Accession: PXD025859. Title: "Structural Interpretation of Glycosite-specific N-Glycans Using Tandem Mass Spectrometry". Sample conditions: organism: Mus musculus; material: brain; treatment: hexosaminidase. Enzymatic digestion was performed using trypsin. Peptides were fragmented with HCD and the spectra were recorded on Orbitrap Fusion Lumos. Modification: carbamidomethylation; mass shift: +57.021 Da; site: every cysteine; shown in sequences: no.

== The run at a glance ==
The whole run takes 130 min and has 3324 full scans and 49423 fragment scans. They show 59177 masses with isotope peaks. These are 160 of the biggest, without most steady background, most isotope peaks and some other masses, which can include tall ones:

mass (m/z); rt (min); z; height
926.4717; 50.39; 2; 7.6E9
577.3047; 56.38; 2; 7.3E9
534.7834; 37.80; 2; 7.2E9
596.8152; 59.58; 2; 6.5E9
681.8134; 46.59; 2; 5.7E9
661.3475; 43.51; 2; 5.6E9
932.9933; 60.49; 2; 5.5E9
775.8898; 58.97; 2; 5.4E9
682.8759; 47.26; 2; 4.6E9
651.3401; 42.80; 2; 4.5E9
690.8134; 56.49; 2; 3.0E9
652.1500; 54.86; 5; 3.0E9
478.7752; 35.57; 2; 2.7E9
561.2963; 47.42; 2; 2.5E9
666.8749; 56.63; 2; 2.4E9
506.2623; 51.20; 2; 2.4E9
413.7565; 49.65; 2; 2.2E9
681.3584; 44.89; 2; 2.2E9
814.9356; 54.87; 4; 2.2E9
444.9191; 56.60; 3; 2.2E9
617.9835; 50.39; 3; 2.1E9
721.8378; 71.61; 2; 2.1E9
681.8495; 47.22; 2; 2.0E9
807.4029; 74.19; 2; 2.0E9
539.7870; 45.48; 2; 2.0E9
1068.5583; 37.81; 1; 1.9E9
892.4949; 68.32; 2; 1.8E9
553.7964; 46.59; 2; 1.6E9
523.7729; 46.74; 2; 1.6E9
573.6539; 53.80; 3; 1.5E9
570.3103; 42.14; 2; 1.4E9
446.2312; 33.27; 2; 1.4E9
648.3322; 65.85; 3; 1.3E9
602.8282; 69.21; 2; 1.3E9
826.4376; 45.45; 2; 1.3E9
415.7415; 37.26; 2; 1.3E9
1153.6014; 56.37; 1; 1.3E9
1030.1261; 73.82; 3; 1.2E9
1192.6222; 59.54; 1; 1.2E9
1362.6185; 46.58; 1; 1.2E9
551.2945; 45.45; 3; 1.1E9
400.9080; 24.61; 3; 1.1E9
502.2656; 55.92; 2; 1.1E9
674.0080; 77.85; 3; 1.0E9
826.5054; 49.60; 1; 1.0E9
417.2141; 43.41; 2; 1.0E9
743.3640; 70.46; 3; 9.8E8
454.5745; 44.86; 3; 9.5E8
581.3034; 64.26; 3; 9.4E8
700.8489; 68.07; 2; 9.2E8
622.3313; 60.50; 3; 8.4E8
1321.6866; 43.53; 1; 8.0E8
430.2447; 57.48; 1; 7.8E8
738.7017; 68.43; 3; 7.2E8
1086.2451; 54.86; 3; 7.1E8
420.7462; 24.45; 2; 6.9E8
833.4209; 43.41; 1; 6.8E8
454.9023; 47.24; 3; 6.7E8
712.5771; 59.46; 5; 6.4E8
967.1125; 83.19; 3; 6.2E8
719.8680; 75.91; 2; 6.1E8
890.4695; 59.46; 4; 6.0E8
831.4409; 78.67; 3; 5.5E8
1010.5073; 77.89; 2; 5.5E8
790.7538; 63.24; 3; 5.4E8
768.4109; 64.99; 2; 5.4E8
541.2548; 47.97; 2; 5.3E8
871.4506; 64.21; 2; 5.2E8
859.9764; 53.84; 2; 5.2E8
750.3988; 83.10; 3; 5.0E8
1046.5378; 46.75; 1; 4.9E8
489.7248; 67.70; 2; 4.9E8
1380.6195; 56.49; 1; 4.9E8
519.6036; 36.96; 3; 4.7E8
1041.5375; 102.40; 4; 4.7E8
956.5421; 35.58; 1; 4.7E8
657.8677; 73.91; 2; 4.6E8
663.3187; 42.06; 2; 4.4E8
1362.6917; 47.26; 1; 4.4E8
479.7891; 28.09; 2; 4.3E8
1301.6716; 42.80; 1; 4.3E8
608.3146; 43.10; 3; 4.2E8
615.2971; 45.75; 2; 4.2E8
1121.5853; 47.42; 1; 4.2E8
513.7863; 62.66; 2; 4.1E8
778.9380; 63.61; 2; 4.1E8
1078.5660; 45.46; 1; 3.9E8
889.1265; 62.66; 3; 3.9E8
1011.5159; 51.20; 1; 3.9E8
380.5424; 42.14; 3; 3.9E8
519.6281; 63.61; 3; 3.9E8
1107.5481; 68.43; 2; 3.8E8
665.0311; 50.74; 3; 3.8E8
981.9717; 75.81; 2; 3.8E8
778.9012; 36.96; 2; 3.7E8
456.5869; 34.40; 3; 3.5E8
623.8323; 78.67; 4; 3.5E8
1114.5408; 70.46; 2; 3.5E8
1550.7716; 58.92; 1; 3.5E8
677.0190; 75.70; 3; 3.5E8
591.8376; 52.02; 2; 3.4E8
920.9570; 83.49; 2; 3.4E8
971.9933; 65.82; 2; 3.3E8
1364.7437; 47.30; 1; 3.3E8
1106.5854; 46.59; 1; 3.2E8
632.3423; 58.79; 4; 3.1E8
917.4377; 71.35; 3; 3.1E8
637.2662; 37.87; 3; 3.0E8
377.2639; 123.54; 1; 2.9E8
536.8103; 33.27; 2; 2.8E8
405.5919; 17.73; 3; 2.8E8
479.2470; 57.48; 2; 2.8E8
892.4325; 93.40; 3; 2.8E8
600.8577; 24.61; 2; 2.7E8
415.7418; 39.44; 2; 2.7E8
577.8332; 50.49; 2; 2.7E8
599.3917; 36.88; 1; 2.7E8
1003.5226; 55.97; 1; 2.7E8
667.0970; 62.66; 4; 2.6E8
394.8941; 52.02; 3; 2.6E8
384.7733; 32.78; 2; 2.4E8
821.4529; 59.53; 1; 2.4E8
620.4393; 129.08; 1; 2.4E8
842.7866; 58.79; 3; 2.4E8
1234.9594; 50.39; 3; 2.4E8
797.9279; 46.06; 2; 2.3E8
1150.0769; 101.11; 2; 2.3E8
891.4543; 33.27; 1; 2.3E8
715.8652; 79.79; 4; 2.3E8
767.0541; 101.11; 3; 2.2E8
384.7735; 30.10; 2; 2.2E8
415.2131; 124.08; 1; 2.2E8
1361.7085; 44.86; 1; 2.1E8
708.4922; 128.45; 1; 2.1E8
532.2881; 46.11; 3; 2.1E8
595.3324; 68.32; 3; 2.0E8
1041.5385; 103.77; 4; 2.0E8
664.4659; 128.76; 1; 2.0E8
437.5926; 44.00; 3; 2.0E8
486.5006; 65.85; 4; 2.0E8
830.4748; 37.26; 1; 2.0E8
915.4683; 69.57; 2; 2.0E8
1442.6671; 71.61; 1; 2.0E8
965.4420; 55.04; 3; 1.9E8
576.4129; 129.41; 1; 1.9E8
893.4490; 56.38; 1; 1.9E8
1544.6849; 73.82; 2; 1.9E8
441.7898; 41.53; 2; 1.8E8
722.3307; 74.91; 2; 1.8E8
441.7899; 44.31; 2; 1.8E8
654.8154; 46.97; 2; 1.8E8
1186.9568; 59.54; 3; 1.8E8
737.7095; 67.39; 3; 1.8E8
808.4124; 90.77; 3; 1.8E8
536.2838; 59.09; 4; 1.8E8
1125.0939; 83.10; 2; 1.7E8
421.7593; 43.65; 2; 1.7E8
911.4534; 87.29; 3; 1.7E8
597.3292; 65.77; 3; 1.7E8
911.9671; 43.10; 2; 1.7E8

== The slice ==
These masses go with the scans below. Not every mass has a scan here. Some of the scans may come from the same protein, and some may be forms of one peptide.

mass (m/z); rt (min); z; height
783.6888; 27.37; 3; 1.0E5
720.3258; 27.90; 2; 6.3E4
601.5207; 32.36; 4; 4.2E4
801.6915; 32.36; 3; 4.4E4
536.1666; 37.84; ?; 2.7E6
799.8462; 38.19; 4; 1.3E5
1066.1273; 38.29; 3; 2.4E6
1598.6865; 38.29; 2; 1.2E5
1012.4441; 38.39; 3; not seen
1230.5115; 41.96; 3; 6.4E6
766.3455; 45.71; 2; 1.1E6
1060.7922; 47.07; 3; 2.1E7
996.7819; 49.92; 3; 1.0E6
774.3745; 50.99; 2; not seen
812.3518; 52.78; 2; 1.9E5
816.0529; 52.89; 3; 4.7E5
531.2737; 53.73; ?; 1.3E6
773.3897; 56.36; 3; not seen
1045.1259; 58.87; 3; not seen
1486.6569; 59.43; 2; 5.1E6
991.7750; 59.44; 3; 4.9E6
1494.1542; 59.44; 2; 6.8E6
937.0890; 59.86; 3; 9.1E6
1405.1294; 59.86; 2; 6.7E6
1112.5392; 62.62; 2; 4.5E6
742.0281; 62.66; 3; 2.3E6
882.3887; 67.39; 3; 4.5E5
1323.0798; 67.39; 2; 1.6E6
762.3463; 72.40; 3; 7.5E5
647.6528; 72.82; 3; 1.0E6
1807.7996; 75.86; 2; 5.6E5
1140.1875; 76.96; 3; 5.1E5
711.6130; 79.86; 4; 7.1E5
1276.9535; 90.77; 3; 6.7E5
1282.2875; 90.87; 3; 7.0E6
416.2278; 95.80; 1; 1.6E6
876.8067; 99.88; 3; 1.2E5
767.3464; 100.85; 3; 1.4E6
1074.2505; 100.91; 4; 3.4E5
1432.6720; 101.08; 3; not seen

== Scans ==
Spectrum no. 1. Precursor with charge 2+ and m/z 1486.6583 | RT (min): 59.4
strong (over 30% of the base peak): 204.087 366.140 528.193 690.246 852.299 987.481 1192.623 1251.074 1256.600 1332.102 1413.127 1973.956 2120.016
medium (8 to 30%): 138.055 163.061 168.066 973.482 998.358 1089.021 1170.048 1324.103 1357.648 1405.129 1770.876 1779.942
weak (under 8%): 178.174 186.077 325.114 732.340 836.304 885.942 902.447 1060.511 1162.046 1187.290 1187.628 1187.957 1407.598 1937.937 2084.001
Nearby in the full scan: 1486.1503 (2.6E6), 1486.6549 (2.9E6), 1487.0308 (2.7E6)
Assignment: ISN[Glycan:HexNAc2Hex4Fuc1]VTPADAGIYYCVK selected as M+1
Conf.: 90%
Other candidates: none
Fragment annotation: [(138.06, "HexNAc fragment"), (168.07, "HexNAc-2H2O"), (186.08, "HexNAc-H2O"), (204.09, "HexNAc"), (366.14, "HexHexNAc"), (528.19, "Hex2HexNAc"), (732.34, "y5"), (885.94, "Y0++"), (902.45, "y7"), (973.48, "y8"), (987.48, "Y1++"), (1060.51, "Y1+Fuc++"), (1089.02, "Y2++"), (1162.05, "Y2+Fuc++"), (1170.05, "Y3++"), (1251.07, "Y4++"), (1256.60, "y11"), (1332.10, "Y5++"), (1357.65, "y12"), (1770.88, "Y0"), (1973.96, "Y1"), (2120.02, "Y1+Fuc")]

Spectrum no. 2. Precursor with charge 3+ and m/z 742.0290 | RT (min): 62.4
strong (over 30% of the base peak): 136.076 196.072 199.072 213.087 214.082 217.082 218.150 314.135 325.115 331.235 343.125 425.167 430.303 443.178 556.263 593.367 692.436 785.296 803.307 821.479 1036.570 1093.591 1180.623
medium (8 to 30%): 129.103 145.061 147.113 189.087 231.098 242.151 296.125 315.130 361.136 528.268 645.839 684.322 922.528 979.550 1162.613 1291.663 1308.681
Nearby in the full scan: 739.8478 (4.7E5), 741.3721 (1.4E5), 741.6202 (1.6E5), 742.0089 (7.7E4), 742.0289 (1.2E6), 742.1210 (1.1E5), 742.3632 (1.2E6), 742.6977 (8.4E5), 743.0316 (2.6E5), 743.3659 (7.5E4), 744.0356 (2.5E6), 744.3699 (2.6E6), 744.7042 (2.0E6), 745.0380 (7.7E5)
Assignment: GSSEPDTEIQSGGGTEVYVLAK
Conf.: 99%
Other candidates: none
Fragment annotation: [(129.10, "y1-H2O"), (136.08, "imm. Y"), (145.06, "b2"), (147.11, "y1"), (189.09, "int SE-CO"), (199.07, "int SE-H2O"), (213.09, "int PD"), (214.08, "b3-H2O"), (217.08, "int SE"), (218.15, "y2"), (231.10, "int TE"), (242.15, "int IQ"), (296.13, "int SEP-H2O"), (314.14, "int SEP"), (331.24, "y3"), (343.13, "b4-H2O"), (361.14, "b4"), (430.30, "y4"), (443.18, "int EPDT"), (556.26, "int PDTEI"), (593.37, "y5"), (645.84, "y13-H2O++"), (684.32, "int PDTEIQ"), (692.44, "y6"), (785.30, "b8-H2O"), (803.31, "b8"), (821.48, "y7"), (922.53, "y8"), (979.55, "y9"), (1036.57, "y10"), (1093.59, "y11"), (1162.61, "y12-H2O"), (1180.62, "y12"), (1291.66, "y13-NH3"), (1308.68, "y13")]

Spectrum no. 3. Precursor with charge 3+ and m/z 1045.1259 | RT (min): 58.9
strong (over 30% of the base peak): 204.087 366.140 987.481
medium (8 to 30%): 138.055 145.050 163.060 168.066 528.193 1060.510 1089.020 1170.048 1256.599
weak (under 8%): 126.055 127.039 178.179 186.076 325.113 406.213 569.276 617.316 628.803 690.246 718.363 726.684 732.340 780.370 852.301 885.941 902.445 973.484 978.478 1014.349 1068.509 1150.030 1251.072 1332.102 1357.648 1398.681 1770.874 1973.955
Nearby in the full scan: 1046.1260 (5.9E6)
Assignment: ISN[Glycan:HexNAc2Hex5Fuc1]VTPADAGIYYCVK
Conf.: 90%
Other candidates: none
Fragment annotation: [(138.06, "HexNAc fragment"), (168.07, "HexNAc-2H2O"), (186.08, "HexNAc-H2O"), (204.09, "HexNAc"), (366.14, "HexHexNAc"), (406.21, "y3"), (528.19, "Hex2HexNAc"), (569.28, "y4"), (628.80, "y11++"), (732.34, "y5"), (780.37, "Y3+++"), (885.94, "Y0++"), (902.45, "y7"), (973.48, "y8"), (987.48, "Y1++"), (1060.51, "Y1+Fuc++"), (1089.02, "Y2++"), (1170.05, "Y3++"), (1251.07, "Y4++"), (1256.60, "y11"), (1332.10, "Y5++"), (1357.65, "y12"), (1770.87, "Y0"), (1973.96, "Y1")]

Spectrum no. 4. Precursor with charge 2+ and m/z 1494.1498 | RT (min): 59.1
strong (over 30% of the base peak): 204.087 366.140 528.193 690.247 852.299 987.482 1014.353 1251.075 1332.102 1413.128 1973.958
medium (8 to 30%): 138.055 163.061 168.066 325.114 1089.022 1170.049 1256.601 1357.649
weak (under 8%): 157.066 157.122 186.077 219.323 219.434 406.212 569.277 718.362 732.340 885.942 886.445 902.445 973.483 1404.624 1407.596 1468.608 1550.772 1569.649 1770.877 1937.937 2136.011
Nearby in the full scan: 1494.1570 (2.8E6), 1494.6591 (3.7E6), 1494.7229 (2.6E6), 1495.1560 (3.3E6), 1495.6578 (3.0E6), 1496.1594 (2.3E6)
Assignment: ISN[Glycan:HexNAc2Hex5]VTPADAGIYYCVK
Conf.: 90%
Other candidates: none
Fragment annotation: [(138.06, "HexNAc fragment"), (168.07, "HexNAc-2H2O"), (186.08, "HexNAc-H2O"), (204.09, "HexNAc"), (366.14, "HexHexNAc"), (406.21, "y3"), (528.19, "Hex2HexNAc"), (569.28, "y4"), (732.34, "y5"), (885.94, "Y0++"), (886.45, "Y0++ 13C"), (902.45, "y7"), (973.48, "y8"), (987.48, "Y1++"), (1089.02, "Y2++"), (1170.05, "Y3++"), (1251.08, "Y4++"), (1256.60, "y11"), (1332.10, "Y5++"), (1357.65, "y12"), (1770.88, "Y0"), (1973.96, "Y1")]

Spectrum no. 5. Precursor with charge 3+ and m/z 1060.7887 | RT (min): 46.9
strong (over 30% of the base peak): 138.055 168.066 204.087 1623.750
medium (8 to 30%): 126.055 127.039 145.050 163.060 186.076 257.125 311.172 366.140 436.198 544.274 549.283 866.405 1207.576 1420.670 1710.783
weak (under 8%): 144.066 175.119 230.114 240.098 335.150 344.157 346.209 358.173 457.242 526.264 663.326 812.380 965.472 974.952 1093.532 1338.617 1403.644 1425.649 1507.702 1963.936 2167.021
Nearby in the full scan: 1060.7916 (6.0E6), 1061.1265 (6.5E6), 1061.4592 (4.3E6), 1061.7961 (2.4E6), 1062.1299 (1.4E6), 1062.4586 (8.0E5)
Assignment: VTQQSPTSMNQVN[Glycan:HexNAc2Hex5]LTCR
Conf.: 90%
Other candidates: none
Fragment annotation: [(138.06, "HexNAc fragment"), (144.07, "HexNAc fragment"), (168.07, "HexNAc-2H2O"), (175.12, "y1"), (186.08, "HexNAc-H2O"), (204.09, "HexNAc"), (230.11, "int TQ"), (257.13, "int QQ"), (311.17, "b3-H2O"), (335.15, "y2"), (344.16, "int QQS"), (358.17, "int TQQ"), (366.14, "HexHexNAc"), (436.20, "y3"), (457.24, "b4"), (526.26, "b5-H2O"), (544.27, "b5"), (549.28, "y4"), (663.33, "y5"), (812.38, "b8-NH3"), (1403.64, "y12-NH3"), (1420.67, "y12"), (1507.70, "y13"), (1963.94, "Y0"), (2167.02, "Y1")]

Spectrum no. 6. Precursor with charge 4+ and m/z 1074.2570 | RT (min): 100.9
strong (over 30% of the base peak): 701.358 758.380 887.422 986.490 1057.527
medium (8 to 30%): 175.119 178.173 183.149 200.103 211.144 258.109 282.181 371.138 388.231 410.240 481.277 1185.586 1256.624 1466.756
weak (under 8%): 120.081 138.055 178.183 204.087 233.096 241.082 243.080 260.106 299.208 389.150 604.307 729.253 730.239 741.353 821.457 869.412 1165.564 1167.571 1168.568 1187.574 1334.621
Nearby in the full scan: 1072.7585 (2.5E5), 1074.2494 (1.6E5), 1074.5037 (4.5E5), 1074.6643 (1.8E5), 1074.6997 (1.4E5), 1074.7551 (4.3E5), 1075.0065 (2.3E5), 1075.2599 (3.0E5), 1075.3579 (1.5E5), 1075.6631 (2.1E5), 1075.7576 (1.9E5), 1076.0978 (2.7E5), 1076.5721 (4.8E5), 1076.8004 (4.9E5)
Assignment: EMQENDASMQNVVFDYLHATAFQGTPLAQAVEGPSENVR
Conf.: 90%
Other candidates: none
Fragment annotation: [(120.08, "imm. F"), (175.12, "y1"), (183.15, "int PL-CO"), (200.10, "int AQ"), (211.14, "int PL"), (233.10, "a2"), (243.08, "b2-H2O"), (258.11, "int QE"), (260.11, "int MQ"), (282.18, "int PLA"), (371.14, "b3-H2O"), (388.23, "y3"), (389.15, "b3"), (410.24, "int PLAQ"), (481.28, "int PLAQA"), (604.31, "y5"), (701.36, "y6"), (729.25, "b6-H2O"), (730.24, "b6-NH3"), (741.35, "y7-NH3"), (758.38, "y7"), (869.41, "y8-H2O"), (887.42, "y8"), (986.49, "y9"), (1057.53, "y10"), (1167.57, "y11-H2O"), (1168.57, "y11-NH3"), (1185.59, "y11"), (1256.62, "y12"), (1466.76, "y14")]

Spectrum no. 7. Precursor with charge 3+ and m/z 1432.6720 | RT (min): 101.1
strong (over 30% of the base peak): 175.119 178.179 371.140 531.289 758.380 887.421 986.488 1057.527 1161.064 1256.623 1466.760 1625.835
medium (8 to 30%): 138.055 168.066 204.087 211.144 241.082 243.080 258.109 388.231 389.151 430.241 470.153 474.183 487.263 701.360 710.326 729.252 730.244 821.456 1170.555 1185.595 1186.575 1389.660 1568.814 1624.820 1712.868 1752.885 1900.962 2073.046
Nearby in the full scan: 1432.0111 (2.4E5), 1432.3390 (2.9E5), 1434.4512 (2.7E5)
Assignment: EMQENDASMQ[Deamidated]NVVFDYLHATAFQGTPLAQAVEGPSENVR selected as M+1
Conf.: 65%
Other candidates: EMQENDASMQNVVFDYLHATAFQ[Deamidated]GTPLAQAVEGPSENVR selected as M+1, 20%
Fragment annotation for the leading candidate: [(175.12, "y1"), (211.14, "int PL"), (243.08, "b2-H2O"), (258.11, "int QE"), (371.14, "b3-H2O"), (388.23, "y3"), (389.15, "b3"), (701.36, "y6"), (729.25, "b6-H2O"), (758.38, "y7"), (887.42, "y8"), (986.49, "y9"), (1057.53, "y10"), (1185.60, "y11"), (1256.62, "y12"), (1466.76, "y14"), (1624.82, "y16"), (1625.84, "y16 13C"), (1752.89, "y17")]

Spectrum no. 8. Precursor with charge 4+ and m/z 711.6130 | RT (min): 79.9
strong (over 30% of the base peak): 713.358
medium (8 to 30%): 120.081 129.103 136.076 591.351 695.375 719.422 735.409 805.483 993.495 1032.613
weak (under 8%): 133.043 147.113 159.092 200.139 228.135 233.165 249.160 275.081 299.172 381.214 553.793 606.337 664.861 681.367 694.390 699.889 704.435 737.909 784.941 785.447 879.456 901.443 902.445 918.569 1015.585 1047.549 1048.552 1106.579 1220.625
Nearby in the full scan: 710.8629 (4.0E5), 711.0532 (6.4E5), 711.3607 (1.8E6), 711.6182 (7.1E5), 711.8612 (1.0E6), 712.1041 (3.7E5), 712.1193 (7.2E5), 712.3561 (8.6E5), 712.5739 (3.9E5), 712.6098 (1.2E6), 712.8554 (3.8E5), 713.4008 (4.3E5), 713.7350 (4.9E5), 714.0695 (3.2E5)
Assignment: GLVHQAICNLNITLPIYTKESESDQ
Conf.: 90%
Other candidates: none
Fragment annotation: [(133.04, "imm. C(cam)"), (136.08, "imm. Y"), (553.79, "b10++"), (606.34, "b6"), (719.42, "b7"), (879.46, "b8"), (993.50, "b9"), (1106.58, "b10"), (1220.63, "b11")]

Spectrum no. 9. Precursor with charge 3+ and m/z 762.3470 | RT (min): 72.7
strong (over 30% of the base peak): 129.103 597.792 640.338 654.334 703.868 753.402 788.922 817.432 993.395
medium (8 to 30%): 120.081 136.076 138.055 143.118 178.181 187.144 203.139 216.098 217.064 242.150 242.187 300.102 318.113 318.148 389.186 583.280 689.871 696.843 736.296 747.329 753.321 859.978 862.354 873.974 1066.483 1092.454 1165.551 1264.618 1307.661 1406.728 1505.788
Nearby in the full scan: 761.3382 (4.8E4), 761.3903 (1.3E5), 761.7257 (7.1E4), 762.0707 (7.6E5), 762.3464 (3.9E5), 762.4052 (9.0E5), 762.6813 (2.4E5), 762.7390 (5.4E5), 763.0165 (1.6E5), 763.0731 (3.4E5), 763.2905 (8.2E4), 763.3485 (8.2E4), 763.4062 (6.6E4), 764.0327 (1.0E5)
Assignment: QFYDQALQQAVMDDDANNAK
Conf.: 90%
Other candidates: none
Fragment annotation: [(120.08, "imm. F"), (129.10, "y1-H2O"), (136.08, "imm. Y"), (736.30, "b6-NH3"), (747.33, "y7"), (753.32, "b6"), (862.35, "y8"), (993.40, "y9"), (1092.45, "y10")]

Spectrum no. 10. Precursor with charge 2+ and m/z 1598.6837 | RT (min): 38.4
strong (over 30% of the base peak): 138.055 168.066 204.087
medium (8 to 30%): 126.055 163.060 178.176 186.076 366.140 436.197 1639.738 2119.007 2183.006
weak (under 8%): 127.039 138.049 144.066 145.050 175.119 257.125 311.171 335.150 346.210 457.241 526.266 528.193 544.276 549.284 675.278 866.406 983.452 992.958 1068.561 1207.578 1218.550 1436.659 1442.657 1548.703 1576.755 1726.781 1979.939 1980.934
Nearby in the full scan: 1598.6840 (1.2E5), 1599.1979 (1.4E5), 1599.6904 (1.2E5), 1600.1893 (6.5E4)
Assignment: VTQQSPTSM[Oxidation]NQVN[Glycan:HexNAc2Hex5]LTCR
Conf.: 90%
Other candidates: none
Fragment annotation: [(138.06, "HexNAc fragment"), (144.07, "HexNAc fragment"), (168.07, "HexNAc-2H2O"), (175.12, "y1"), (186.08, "HexNAc-H2O"), (204.09, "HexNAc"), (257.13, "int QQ"), (311.17, "b3-H2O"), (335.15, "y2"), (366.14, "HexHexNAc"), (436.20, "y3"), (457.24, "b4"), (526.27, "b5-H2O"), (528.19, "Hex2HexNAc"), (544.28, "b5"), (549.28, "y4"), (675.28, "int PTSM[Oxidation]NQ"), (1218.55, "b11"), (1436.66, "y12"), (1979.94, "Y0"), (1980.93, "Y0 13C"), (2183.01, "Y1")]

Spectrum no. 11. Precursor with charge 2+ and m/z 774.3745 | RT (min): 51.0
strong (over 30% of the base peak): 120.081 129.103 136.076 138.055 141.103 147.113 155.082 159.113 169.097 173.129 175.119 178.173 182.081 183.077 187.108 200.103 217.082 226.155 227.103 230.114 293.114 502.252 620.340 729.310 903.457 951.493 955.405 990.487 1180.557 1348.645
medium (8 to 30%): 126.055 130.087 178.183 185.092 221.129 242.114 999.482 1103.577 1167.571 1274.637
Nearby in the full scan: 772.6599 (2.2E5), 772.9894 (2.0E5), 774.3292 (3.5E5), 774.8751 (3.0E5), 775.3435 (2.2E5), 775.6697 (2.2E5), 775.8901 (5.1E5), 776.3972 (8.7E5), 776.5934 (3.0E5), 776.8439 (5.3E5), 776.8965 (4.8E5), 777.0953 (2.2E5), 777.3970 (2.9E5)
Assignment: AQPAPKPEPSFSEY
Conf.: 85%
Other candidates: none
Fragment annotation: [(120.08, "imm. F"), (136.08, "imm. Y"), (182.08, "y1"), (183.08, "b2-NH3"), (200.10, "b2"), (293.11, "y2-H2O"), (620.34, "int PAPKPE"), (729.31, "y6"), (955.41, "y8"), (1180.56, "y10"), (1348.65, "y12")]

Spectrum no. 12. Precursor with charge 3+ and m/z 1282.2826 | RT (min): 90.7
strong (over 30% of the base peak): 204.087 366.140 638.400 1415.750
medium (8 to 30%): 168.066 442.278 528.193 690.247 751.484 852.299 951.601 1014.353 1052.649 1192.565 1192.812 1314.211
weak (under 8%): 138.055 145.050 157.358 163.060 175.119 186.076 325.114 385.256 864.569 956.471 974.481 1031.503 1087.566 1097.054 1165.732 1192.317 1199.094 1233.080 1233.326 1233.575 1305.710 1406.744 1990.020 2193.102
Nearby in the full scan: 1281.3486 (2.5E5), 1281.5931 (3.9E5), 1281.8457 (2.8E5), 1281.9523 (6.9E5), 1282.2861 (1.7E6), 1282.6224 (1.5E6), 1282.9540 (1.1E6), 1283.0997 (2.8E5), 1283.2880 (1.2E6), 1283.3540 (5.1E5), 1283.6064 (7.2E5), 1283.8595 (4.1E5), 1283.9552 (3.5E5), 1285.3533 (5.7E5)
Assignment: SVSVAAGDSTVLN[Glycan:HexNAc2Hex5]CTLTSLLPVGPIR selected as M+1
Conf.: 90%
Other candidates: none
Fragment annotation: [(138.06, "HexNAc fragment"), (168.07, "HexNAc-2H2O"), (175.12, "y1"), (186.08, "HexNAc-H2O"), (204.09, "HexNAc"), (366.14, "HexHexNAc"), (385.26, "y3"), (442.28, "y4"), (528.19, "Hex2HexNAc"), (638.40, "y6"), (751.48, "y7"), (864.57, "y8"), (951.60, "y9"), (956.47, "b11-H2O"), (974.48, "b11"), (1052.65, "y10"), (1087.57, "b12"), (1165.73, "y11"), (1314.21, "Y0++"), (1415.75, "Y1++"), (1990.02, "b20")]

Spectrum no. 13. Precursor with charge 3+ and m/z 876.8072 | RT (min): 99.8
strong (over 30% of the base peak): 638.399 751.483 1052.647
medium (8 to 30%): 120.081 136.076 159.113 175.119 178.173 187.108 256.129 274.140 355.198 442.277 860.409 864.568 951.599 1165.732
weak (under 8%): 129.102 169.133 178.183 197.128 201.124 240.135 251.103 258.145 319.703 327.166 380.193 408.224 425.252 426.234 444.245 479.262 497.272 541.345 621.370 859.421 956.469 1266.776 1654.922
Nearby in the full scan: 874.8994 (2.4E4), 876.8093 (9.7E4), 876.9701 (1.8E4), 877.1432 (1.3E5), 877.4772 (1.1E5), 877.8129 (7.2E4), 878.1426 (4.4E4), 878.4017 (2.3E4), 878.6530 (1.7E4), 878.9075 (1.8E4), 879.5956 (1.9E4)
Assignment: SVSVAAGDSTVLN[Deamidated]CTLTSLLPVGPIR
Conf.: 85%
Other candidates: SVSVAAGDSTVLNCTLTSLLPVGPIR selected as M+1, 5%
Either deamidation, or the instrument picked a heavier isotope.
Fragment annotation for the leading candidate: [(159.11, "a2"), (169.13, "int PV-CO"), (175.12, "y1"), (187.11, "b2"), (197.13, "int PV"), (201.12, "int TV"), (240.14, "int SVA-H2O"), (256.13, "b3-H2O"), (258.15, "int SVA"), (274.14, "b3"), (319.70, "y6++"), (355.20, "b4-H2O"), (425.25, "y4-NH3"), (426.23, "b5-H2O"), (442.28, "y4"), (444.25, "b5"), (497.27, "b6-H2O"), (541.35, "y5"), (621.37, "y6-NH3"), (638.40, "y6"), (751.48, "y7"), (864.57, "y8"), (951.60, "y9"), (956.47, "b11-H2O"), (1052.65, "y10"), (1165.73, "y11"), (1266.78, "y12"), (1654.92, "y15")]

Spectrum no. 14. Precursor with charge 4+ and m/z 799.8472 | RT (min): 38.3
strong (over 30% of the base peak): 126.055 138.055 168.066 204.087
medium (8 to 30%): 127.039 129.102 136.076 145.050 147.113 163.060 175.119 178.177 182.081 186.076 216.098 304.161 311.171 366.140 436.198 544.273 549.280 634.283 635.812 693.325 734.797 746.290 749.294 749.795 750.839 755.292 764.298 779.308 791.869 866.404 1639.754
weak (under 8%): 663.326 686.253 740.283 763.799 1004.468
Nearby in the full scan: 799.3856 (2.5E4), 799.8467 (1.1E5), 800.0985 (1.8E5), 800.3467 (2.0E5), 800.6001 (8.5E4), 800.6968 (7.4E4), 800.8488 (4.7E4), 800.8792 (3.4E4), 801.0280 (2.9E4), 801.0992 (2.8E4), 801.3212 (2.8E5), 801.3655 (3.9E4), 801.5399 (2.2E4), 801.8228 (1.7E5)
Assignment: none found

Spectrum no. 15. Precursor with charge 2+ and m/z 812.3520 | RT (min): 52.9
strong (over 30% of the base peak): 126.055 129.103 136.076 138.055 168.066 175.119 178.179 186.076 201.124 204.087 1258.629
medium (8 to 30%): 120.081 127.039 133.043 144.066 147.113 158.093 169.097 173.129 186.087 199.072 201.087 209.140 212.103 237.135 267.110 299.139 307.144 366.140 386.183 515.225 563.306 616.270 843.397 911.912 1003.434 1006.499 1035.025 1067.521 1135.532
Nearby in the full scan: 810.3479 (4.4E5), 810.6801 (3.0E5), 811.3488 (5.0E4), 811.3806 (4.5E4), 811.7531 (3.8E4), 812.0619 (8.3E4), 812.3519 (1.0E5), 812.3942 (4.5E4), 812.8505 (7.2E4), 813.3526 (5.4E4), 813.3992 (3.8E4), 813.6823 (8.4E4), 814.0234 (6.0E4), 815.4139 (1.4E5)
Assignment: TFHETLNCCGSNAL
Conf.: 85%
Other candidates: none
Fragment annotation: [(120.08, "imm. F"), (133.04, "imm. C(cam)"), (386.18, "b3"), (515.23, "b4"), (616.27, "b5"), (843.40, "b7"), (1003.43, "b8")]

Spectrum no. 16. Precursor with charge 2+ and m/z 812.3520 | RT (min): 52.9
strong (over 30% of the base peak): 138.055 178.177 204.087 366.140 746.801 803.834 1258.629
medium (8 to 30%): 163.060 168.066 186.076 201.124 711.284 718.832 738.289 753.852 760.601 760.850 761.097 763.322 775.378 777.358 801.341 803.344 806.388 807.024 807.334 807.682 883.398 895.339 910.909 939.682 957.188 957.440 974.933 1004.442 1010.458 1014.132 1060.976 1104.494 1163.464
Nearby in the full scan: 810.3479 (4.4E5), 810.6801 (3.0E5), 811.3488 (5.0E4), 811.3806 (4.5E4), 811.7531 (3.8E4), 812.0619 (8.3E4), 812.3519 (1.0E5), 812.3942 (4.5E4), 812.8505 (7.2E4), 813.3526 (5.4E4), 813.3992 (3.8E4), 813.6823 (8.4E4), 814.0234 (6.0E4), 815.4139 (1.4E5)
Assignment: TFHETLNCCGSNAL
Conf.: 75%
Other candidates: none
Fragment annotation: [(711.28, "b12++"), (738.29, "b13-NH3++"), (746.80, "b13++"), (803.34, "p-H2O++"), (803.83, "p-NH3++"), (895.34, "y8"), (1163.46, "b9")]

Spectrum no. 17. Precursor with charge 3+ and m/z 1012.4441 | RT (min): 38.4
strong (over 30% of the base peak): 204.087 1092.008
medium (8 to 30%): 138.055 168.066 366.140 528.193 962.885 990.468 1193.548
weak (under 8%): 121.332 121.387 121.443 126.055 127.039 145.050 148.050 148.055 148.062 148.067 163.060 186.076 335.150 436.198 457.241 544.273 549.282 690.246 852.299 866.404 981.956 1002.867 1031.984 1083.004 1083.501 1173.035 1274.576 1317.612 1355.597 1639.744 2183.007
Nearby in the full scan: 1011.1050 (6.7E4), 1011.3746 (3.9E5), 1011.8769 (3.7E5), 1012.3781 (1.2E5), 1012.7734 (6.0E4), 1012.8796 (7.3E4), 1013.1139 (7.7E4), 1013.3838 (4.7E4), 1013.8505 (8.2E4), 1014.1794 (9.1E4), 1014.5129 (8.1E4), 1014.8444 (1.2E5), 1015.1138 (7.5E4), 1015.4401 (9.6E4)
Assignment: VTQQSPTSM[Oxidation]NQVN[Glycan:HexNAc2Hex4]LTCR selected as M+1
Conf.: 90%
Other candidates: none
Fragment annotation: [(138.06, "HexNAc fragment"), (168.07, "HexNAc-2H2O"), (186.08, "HexNAc-H2O"), (204.09, "HexNAc"), (335.15, "y2"), (366.14, "HexHexNAc"), (436.20, "y3"), (457.24, "b4"), (528.19, "Hex2HexNAc"), (544.27, "b5"), (549.28, "y4"), (990.47, "Y0++"), (1092.01, "Y1++"), (1193.55, "Y2++"), (1274.58, "Y3++"), (1317.61, "b12"), (1355.60, "Y4++"), (2183.01, "Y1")]

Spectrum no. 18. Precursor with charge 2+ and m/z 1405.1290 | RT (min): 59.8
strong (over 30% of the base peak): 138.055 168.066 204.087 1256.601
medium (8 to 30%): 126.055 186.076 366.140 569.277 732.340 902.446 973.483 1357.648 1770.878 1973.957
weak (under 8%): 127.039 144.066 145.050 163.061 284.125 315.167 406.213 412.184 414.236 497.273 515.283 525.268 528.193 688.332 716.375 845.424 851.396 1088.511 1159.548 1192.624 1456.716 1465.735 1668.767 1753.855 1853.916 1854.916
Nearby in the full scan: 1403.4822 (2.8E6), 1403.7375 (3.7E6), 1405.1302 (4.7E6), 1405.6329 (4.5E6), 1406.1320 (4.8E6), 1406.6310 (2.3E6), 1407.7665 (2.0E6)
Assignment: ISNVTPADAGIYYCVK, glycosylated (about 1038 Da of glycan, composition uncertain)
Conf.: 90%
Other candidates: none
Fragment annotation: [(138.06, "HexNAc fragment"), (144.07, "HexNAc fragment"), (168.07, "HexNAc-2H2O"), (186.08, "HexNAc-H2O"), (204.09, "HexNAc"), (284.13, "int PAD"), (315.17, "b3"), (366.14, "HexHexNAc"), (406.21, "y3"), (412.18, "int PADAG"), (414.24, "b4"), (497.27, "b5-H2O"), (515.28, "b5"), (525.27, "int PADAGI"), (528.19, "Hex2HexNAc"), (569.28, "y4"), (732.34, "y5"), (845.42, "y6"), (902.45, "y7"), (973.48, "y8"), (1088.51, "y9"), (1159.55, "y10"), (1256.60, "y11"), (1357.65, "y12"), (1456.72, "y13"), (1770.88, "Y0"), (1973.96, "Y1")]

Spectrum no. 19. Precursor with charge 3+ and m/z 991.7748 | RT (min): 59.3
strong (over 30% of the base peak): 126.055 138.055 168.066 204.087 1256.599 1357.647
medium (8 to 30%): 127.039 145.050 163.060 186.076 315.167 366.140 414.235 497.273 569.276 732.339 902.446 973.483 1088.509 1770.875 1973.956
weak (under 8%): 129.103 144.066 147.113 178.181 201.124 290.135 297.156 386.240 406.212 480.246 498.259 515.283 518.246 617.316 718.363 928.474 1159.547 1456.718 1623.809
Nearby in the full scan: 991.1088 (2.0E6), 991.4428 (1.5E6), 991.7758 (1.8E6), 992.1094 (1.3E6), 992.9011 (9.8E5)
Assignment: ISNVTPADAGIYYCVK with an N-glycan of about 1200 Da, composition not settled, taking the precursor as the M+2 isotope peak
Conf.: 90%
Other candidates: none
Fragment annotation: [(129.10, "y1-H2O"), (138.06, "HexNAc fragment"), (144.07, "HexNAc fragment"), (147.11, "y1"), (168.07, "HexNAc-2H2O"), (186.08, "HexNAc-H2O"), (201.12, "b2"), (204.09, "HexNAc"), (297.16, "b3-H2O"), (315.17, "b3"), (366.14, "HexHexNAc"), (386.24, "a4"), (406.21, "y3"), (414.24, "b4"), (497.27, "b5-H2O"), (498.26, "b5-NH3"), (515.28, "b5"), (569.28, "y4"), (732.34, "y5"), (902.45, "y7"), (973.48, "y8"), (1088.51, "y9"), (1159.55, "y10"), (1256.60, "y11"), (1357.65, "y12"), (1456.72, "y13"), (1770.88, "Y0"), (1973.96, "Y1")]

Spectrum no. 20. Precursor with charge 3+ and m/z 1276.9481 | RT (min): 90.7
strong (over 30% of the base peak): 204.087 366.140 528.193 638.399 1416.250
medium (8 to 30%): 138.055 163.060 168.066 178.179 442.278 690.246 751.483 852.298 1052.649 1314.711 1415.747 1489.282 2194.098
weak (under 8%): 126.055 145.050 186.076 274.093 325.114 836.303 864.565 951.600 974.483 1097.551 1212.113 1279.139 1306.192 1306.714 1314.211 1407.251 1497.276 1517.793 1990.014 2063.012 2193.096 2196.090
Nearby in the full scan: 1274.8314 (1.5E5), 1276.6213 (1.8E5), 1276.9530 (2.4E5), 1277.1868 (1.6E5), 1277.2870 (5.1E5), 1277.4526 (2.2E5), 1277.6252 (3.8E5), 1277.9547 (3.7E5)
Assignment: SVSVAAGDSTVLNCTLTSLLPVGPIR, glycosylated (about 1200 Da of glycan, composition uncertain), taking the precursor as the M+1 isotope peak
Conf.: 90%
Other candidates: none
Fragment annotation: [(138.06, "HexNAc fragment"), (168.07, "HexNAc-2H2O"), (186.08, "HexNAc-H2O"), (204.09, "HexNAc"), (366.14, "HexHexNAc"), (442.28, "y4"), (528.19, "Hex2HexNAc"), (638.40, "y6"), (751.48, "y7"), (864.57, "y8"), (951.60, "y9"), (974.48, "b11"), (1052.65, "y10"), (1314.21, "Y0++"), (1415.75, "Y1++"), (1990.01, "b20")]

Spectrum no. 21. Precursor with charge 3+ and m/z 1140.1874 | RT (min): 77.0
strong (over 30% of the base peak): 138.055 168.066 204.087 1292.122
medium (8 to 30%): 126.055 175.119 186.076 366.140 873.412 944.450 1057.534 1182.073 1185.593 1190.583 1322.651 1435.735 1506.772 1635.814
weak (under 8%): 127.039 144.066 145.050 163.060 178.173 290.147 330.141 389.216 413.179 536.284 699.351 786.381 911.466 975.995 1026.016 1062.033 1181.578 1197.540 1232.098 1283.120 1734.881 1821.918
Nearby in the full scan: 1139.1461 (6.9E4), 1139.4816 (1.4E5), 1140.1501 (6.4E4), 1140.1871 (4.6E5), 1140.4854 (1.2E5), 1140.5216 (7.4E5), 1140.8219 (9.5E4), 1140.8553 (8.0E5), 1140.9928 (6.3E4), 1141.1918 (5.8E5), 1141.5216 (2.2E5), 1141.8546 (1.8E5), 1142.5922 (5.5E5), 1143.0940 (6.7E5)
Assignment: SGNATQSVEALHQLASSYFVDR carrying about 1038 Da of N-glycan of unsettled composition
Conf.: 90%
Other candidates: none
Fragment annotation: [(138.06, "HexNAc fragment"), (144.07, "HexNAc fragment"), (168.07, "HexNAc-2H2O"), (175.12, "y1"), (186.08, "HexNAc-H2O"), (204.09, "HexNAc"), (290.15, "y2"), (330.14, "b4"), (366.14, "HexHexNAc"), (389.22, "y3"), (413.18, "b5-H2O"), (536.28, "y4"), (699.35, "y5"), (786.38, "y6"), (873.41, "y7"), (911.47, "y16++"), (944.45, "y8"), (1026.02, "y18++"), (1057.53, "y9"), (1185.59, "y10"), (1190.58, "Y0++"), (1292.12, "Y1++"), (1322.65, "y11"), (1435.74, "y12"), (1506.77, "y13"), (1635.81, "y14"), (1734.88, "y15"), (1821.92, "y16")]

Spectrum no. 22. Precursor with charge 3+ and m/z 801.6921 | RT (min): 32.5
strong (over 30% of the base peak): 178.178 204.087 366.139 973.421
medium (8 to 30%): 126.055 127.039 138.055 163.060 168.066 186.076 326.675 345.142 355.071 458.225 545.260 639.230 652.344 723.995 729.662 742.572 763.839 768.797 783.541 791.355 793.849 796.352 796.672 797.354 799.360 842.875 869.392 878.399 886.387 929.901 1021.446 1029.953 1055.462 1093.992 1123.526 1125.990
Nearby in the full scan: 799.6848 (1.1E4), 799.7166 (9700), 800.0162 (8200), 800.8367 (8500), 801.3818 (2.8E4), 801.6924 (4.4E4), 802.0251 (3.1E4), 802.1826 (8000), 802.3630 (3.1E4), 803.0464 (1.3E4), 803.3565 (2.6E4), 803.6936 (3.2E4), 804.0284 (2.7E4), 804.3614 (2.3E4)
Assignment: SEQLSSSSDGSLESCQSVNHHK
Conf.: 90%
Other candidates: none
Fragment annotation: [(345.14, "b3"), (458.23, "b4"), (545.26, "b5"), (729.66, "y20+++"), (799.36, "y14++"), (842.88, "y15++"), (886.39, "y16++"), (929.90, "y17++"), (973.42, "y18++"), (1021.45, "y19-NH3++"), (1029.95, "y19++"), (1093.99, "y20++")]

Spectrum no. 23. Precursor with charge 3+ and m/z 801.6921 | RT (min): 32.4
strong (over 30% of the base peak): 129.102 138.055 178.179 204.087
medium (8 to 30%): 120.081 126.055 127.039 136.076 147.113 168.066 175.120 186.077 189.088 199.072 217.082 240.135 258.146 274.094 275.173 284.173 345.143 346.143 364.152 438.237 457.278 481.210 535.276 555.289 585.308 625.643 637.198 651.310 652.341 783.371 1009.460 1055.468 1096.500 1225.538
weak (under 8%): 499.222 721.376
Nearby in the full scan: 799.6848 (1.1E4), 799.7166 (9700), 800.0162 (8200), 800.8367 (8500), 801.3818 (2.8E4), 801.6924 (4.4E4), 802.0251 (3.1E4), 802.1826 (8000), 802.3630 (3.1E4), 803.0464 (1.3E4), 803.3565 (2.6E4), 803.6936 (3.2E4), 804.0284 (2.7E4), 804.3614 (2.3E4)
Assignment: SEQLSSSSDGSLESCQSVNHHK
Conf.: 90%
Other candidates: none
Fragment annotation: [(129.10, "y1-H2O"), (147.11, "y1"), (189.09, "a2"), (199.07, "b2-H2O"), (217.08, "b2"), (284.17, "y2"), (345.14, "b3"), (535.28, "y4"), (721.38, "y6"), (1009.46, "y8"), (1096.50, "y9"), (1225.54, "y10")]

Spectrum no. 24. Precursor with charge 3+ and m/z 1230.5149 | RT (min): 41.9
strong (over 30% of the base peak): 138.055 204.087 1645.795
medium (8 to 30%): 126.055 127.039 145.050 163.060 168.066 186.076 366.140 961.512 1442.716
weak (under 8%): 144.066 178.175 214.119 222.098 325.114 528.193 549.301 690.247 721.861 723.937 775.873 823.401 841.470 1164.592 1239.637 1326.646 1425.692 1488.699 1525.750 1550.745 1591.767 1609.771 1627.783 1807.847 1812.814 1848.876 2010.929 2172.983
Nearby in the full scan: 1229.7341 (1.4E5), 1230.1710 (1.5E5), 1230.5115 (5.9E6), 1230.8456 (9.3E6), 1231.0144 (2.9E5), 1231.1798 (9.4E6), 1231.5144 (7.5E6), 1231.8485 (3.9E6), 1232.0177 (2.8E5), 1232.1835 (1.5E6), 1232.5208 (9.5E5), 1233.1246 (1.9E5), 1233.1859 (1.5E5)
Assignment: NVSYNISSTVR with an N-glycan of about 2450 Da, composition not settled
Conf.: 90%
Other candidates: none
Fragment annotation: [(138.06, "HexNAc fragment"), (144.07, "HexNAc fragment"), (168.07, "HexNAc-2H2O"), (186.08, "HexNAc-H2O"), (204.09, "HexNAc"), (214.12, "b2"), (366.14, "HexHexNAc"), (528.19, "Hex2HexNAc"), (549.30, "y5"), (721.86, "Y1++"), (823.40, "Y2++"), (1239.64, "Y0"), (1442.72, "Y1"), (1645.80, "Y2"), (1807.85, "Y3")]

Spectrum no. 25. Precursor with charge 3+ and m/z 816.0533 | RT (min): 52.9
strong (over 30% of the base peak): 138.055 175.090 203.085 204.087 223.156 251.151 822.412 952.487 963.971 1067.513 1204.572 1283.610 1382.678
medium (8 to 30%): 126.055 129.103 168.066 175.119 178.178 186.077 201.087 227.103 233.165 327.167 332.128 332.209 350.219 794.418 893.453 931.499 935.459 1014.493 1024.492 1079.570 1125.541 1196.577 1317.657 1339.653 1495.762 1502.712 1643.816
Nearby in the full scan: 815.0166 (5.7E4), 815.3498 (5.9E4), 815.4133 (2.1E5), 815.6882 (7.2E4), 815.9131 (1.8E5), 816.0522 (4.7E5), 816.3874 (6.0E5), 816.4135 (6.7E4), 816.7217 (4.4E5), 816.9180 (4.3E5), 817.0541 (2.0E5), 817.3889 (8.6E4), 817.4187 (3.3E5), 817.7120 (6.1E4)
Assignment: MAESTGPEPTQLHDSASFAQVSR
Conf.: 99%
Other candidates: none
Fragment annotation: [(175.09, "a2"), (175.12, "y1"), (203.09, "b2"), (327.17, "int PTQ"), (332.13, "b3"), (794.42, "y7"), (822.41, "y15++"), (935.46, "y17++"), (952.49, "y9"), (963.97, "y18++"), (1014.49, "y19++"), (1067.51, "y10"), (1204.57, "y11"), (1317.66, "y12"), (1643.82, "y15")]

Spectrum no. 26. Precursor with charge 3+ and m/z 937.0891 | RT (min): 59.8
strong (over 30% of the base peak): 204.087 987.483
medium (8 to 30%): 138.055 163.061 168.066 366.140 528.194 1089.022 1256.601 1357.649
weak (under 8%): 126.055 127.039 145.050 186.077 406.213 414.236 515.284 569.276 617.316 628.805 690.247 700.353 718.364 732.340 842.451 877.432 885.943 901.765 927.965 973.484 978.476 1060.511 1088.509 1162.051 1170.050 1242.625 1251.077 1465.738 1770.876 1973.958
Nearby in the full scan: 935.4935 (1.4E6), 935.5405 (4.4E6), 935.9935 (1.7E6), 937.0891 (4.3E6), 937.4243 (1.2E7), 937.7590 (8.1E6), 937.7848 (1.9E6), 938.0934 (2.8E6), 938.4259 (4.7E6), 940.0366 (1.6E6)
Assignment: ISN[Glycan:HexNAc2Hex3Fuc1]VTPADAGIYYCVK
Conf.: 90%
Other candidates: none
Fragment annotation: [(138.06, "HexNAc fragment"), (168.07, "HexNAc-2H2O"), (186.08, "HexNAc-H2O"), (204.09, "HexNAc"), (366.14, "HexHexNAc"), (406.21, "y3"), (414.24, "b4"), (515.28, "b5"), (528.19, "Hex2HexNAc"), (569.28, "y4"), (628.81, "y11++"), (732.34, "y5"), (885.94, "Y0++"), (973.48, "y8"), (987.48, "Y1++"), (1060.51, "Y1+Fuc++"), (1088.51, "y9"), (1089.02, "Y2++"), (1162.05, "Y2+Fuc++"), (1170.05, "Y3++"), (1251.08, "Y4++"), (1256.60, "y11"), (1357.65, "y12"), (1770.88, "Y0"), (1973.96, "Y1")]

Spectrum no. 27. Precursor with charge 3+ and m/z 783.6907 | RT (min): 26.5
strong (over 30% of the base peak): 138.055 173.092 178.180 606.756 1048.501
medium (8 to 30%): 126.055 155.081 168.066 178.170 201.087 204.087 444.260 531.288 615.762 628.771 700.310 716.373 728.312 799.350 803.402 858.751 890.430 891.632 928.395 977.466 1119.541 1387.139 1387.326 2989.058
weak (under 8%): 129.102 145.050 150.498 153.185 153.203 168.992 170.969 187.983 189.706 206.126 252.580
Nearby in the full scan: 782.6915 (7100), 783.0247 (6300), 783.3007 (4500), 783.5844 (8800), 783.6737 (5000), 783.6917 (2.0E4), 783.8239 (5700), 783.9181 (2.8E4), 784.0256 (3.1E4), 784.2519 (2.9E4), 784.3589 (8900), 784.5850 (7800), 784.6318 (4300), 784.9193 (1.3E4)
Assignment: [Gln->pyro-Glu]-QHEGHGVAESNTAASSSGQSPATR
Conf.: 90%
Other candidates: none
Fragment annotation: [(444.26, "y4"), (531.29, "y5"), (606.76, "b12-H2O++"), (615.76, "b12++"), (716.37, "y7"), (728.31, "b7"), (799.35, "b8"), (803.40, "y8"), (890.43, "y9"), (928.40, "b9"), (977.47, "y10"), (1048.50, "y11"), (1119.54, "y12")]

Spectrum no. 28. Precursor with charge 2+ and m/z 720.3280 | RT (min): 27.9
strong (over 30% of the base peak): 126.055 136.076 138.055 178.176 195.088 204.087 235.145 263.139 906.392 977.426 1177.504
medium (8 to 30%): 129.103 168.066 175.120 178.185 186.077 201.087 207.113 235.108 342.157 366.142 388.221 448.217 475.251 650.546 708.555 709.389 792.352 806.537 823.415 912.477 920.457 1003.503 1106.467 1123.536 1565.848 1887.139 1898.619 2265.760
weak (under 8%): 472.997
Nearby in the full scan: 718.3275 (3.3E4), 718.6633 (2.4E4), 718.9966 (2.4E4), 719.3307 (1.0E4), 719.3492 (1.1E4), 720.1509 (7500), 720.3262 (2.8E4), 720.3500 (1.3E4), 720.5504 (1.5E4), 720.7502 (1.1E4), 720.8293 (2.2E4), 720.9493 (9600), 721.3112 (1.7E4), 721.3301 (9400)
Assignment: VYAEANSQESADR
Conf.: 99%
Other candidates: none
Fragment annotation: [(136.08, "imm. Y"), (175.12, "y1"), (235.15, "a2"), (263.14, "b2"), (448.22, "y4"), (792.35, "y7"), (906.39, "y8"), (977.43, "y9"), (1106.47, "y10"), (1177.50, "y11")]

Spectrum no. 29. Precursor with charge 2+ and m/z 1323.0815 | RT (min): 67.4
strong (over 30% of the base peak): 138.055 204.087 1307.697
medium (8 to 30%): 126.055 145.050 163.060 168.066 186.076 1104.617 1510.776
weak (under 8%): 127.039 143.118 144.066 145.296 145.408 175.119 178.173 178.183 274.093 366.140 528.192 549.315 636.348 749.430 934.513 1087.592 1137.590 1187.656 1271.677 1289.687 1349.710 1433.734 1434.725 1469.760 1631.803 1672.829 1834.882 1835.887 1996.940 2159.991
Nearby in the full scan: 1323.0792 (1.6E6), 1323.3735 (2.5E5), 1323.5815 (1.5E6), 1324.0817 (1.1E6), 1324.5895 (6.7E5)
Assignment: GIAN[Glycan:HexNAc2Hex7]LSNFIR
Conf.: 90%
Other candidates: none
Fragment annotation: [(138.06, "HexNAc fragment"), (143.12, "a2"), (144.07, "HexNAc fragment"), (168.07, "HexNAc-2H2O"), (175.12, "y1"), (186.08, "HexNAc-H2O"), (204.09, "HexNAc"), (366.14, "HexHexNAc"), (528.19, "Hex2HexNAc"), (549.32, "y4"), (636.35, "y5"), (749.43, "y6"), (934.51, "y8"), (1104.62, "Y0"), (1307.70, "Y1"), (1510.78, "Y2"), (1672.83, "Y3"), (1834.88, "Y4"), (1835.89, "Y4 13C"), (1996.94, "Y5")]

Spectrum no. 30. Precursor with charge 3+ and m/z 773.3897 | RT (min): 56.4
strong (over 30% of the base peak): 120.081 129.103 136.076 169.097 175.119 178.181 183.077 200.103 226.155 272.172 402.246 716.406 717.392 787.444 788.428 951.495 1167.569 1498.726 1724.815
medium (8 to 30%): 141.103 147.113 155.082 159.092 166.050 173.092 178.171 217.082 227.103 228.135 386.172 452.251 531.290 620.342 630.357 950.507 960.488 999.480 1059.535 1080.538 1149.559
Assignment: AQPAPKPEPSFSEYASVQ[Deamidated]VQR selected as M+1
Conf.: 90%
Other candidates: none
Fragment annotation: [(120.08, "imm. F"), (136.08, "imm. Y"), (141.10, "int PA-CO"), (169.10, "int PA"), (175.12, "y1"), (183.08, "b2-NH3"), (200.10, "b2"), (217.08, "int SE"), (226.16, "int PK"), (227.10, "int PE"), (228.14, "int VQ"), (402.25, "y3"), (452.25, "int PKPE"), (531.29, "y4"), (620.34, "int PAPKPE"), (630.36, "y5"), (717.39, "y6"), (788.43, "y7"), (951.50, "y8"), (999.48, "b19-NH3++"), (1059.54, "y19++"), (1080.54, "y9"), (1149.56, "y10-H2O"), (1167.57, "y10"), (1498.73, "y13"), (1724.82, "y15")]

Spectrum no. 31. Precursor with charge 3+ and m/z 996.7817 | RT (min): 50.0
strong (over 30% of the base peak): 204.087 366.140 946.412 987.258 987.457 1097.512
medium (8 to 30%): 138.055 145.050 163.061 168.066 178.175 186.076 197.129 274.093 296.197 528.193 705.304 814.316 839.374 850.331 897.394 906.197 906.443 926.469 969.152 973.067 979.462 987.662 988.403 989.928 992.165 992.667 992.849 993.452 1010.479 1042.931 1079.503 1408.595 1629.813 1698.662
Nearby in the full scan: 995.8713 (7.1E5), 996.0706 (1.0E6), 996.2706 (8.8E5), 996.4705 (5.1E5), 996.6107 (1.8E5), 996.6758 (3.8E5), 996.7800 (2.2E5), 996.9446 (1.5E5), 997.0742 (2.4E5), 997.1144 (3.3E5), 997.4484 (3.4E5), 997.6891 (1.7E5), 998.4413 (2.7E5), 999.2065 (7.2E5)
Assignment: HEATSEEILSPPSDSGGPDGSVTSSEGSSGK
Conf.: 55%
Other candidates: none
Fragment annotation: [(839.37, "y9"), (897.39, "b8"), (946.41, "y21++"), (989.93, "y22++"), (1010.48, "b9"), (1079.50, "b10-H2O"), (1097.51, "b10")]

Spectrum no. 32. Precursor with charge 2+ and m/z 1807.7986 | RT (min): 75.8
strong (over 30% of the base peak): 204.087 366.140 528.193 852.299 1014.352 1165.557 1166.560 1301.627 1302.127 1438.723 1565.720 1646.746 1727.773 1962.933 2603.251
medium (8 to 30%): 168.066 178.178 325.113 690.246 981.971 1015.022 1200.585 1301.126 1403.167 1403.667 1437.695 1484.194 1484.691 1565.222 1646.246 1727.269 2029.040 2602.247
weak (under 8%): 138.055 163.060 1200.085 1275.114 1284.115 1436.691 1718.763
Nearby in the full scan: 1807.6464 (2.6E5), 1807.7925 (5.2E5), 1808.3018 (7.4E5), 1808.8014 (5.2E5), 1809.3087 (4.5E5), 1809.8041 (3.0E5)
Assignment: no peptide assigned

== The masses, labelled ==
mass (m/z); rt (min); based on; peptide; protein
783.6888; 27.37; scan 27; [Gln->pyro-Glu]-QHEGHGVAESNTAASSSGQSPATR; Apc
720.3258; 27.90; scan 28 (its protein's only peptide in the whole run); VYAEANSQESADR; Pgm3 (rests on one peptide)
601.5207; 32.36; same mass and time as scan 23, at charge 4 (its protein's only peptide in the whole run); SEQLSSSSDGSLESCQSVNHHK; Senp7 (rests on one peptide)
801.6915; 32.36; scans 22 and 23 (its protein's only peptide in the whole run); SEQLSSSSDGSLESCQSVNHHK; Senp7 (rests on one peptide)
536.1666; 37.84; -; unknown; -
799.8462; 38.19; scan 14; unknown; -
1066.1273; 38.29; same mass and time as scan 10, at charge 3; VTQQSPTSM[Oxidation]NQVN[Glycan:HexNAc2Hex5]LTCR; Sirpa
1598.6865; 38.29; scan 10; VTQQSPTSM[Oxidation]NQVN[Glycan:HexNAc2Hex5]LTCR; Sirpa
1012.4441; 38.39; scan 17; VTQQSPTSM[Oxidation]NQVN[Glycan:HexNAc2Hex4]LTCR selected as M+1; Sirpa
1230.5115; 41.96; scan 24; NVSYNISSTVR carrying about 2450 Da of N-glycan of unsettled composition; Sirpa
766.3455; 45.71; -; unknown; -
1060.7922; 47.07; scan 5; VTQQSPTSMNQVN[Glycan:HexNAc2Hex5]LTCR; Sirpa
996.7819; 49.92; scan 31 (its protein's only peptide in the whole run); HEATSEEILSPPSDSGGPDGSVTSSEGSSGK (uncertain); Mical3, if the peptide is right (rests on one peptide)
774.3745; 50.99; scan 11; AQPAPKPEPSFSEY; Sirpa
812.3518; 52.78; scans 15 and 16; TFHETLNCCGSNAL; Cd81
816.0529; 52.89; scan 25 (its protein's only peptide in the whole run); MAESTGPEPTQLHDSASFAQVSR; RIKEN cDNA D430041D05 gene (A0A2R8VKG2) (rests on one peptide)
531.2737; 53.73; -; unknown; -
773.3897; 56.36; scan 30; AQPAPKPEPSFSEYASVQ[Deamidated]VQR selected as M+1; Sirpa
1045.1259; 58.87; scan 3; ISN[Glycan:HexNAc2Hex5Fuc1]VTPADAGIYYCVK; Sirpa
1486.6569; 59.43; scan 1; ISN[Glycan:HexNAc2Hex4Fuc1]VTPADAGIYYCVK selected as M+1; Sirpa
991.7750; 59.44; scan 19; ISNVTPADAGIYYCVK carrying about 1200 Da of N-glycan of unsettled composition, taking the precursor as the M+2 isotope peak; Sirpa
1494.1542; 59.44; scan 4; ISN[Glycan:HexNAc2Hex5]VTPADAGIYYCVK; Sirpa
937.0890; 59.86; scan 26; ISN[Glycan:HexNAc2Hex3Fuc1]VTPADAGIYYCVK; Sirpa
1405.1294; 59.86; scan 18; ISNVTPADAGIYYCVK, glycosylated (about 1038 Da of glycan, composition uncertain); Sirpa
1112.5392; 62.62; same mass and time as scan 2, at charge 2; GSSEPDTEIQSGGGTEVYVLAK; Sirpa
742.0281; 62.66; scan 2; GSSEPDTEIQSGGGTEVYVLAK; Sirpa
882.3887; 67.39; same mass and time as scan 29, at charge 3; GIAN[Glycan:HexNAc2Hex7]LSNFIR; Sirpa
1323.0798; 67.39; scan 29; GIAN[Glycan:HexNAc2Hex7]LSNFIR; Sirpa
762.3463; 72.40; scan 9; QFYDQALQQAVMDDDANNAK; Cd81
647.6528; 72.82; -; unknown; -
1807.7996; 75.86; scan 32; unknown; -
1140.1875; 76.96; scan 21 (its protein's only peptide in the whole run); SGNATQSVEALHQLASSYFVDR carrying about 1038 Da of N-glycan of unsettled composition; Brinp1 (rests on one peptide)
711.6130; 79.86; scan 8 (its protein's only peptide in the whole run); GLVHQAICNLNITLPIYTKESESDQ; ANK2 (rests on one peptide)
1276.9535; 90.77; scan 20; SVSVAAGDSTVLNCTLTSLLPVGPIR, glycosylated (about 1200 Da of glycan, composition uncertain), taking the precursor as the M+1 isotope peak; Sirpa
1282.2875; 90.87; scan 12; SVSVAAGDSTVLN[Glycan:HexNAc2Hex5]CTLTSLLPVGPIR selected as M+1; Sirpa
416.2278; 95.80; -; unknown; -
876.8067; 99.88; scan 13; SVSVAAGDSTVLN[Deamidated]CTLTSLLPVGPIR; Sirpa
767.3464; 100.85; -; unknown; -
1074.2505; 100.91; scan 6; EMQENDASMQNVVFDYLHATAFQGTPLAQAVEGPSENVR; Uqcrc1
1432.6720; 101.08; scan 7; EMQENDASMQ[Deamidated]NVVFDYLHATAFQGTPLAQAVEGPSENVR selected as M+1 (uncertain); Uqcrc1

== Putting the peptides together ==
- Scans 1, 2, 3, 4, 5, 10, 11, 12, 13, 17, 18, 19, 20, 24, 26, 29 and 30: 8 peptides of Tyrosine-protein phosphatase non-receptor type substrate 1 (Sirpa, P97797). These scans cover residues 42-67, 108-123, 127-148, 205-215, 243-252, 259-275 and 492-512 of its 513 residues.
- Scans 9 and 15: 2 peptides of CD81 antigen (Cd81, P35762). These scans cover residues 125-144 and 149-162 of its 236 residues. Scan 16 may belong here too.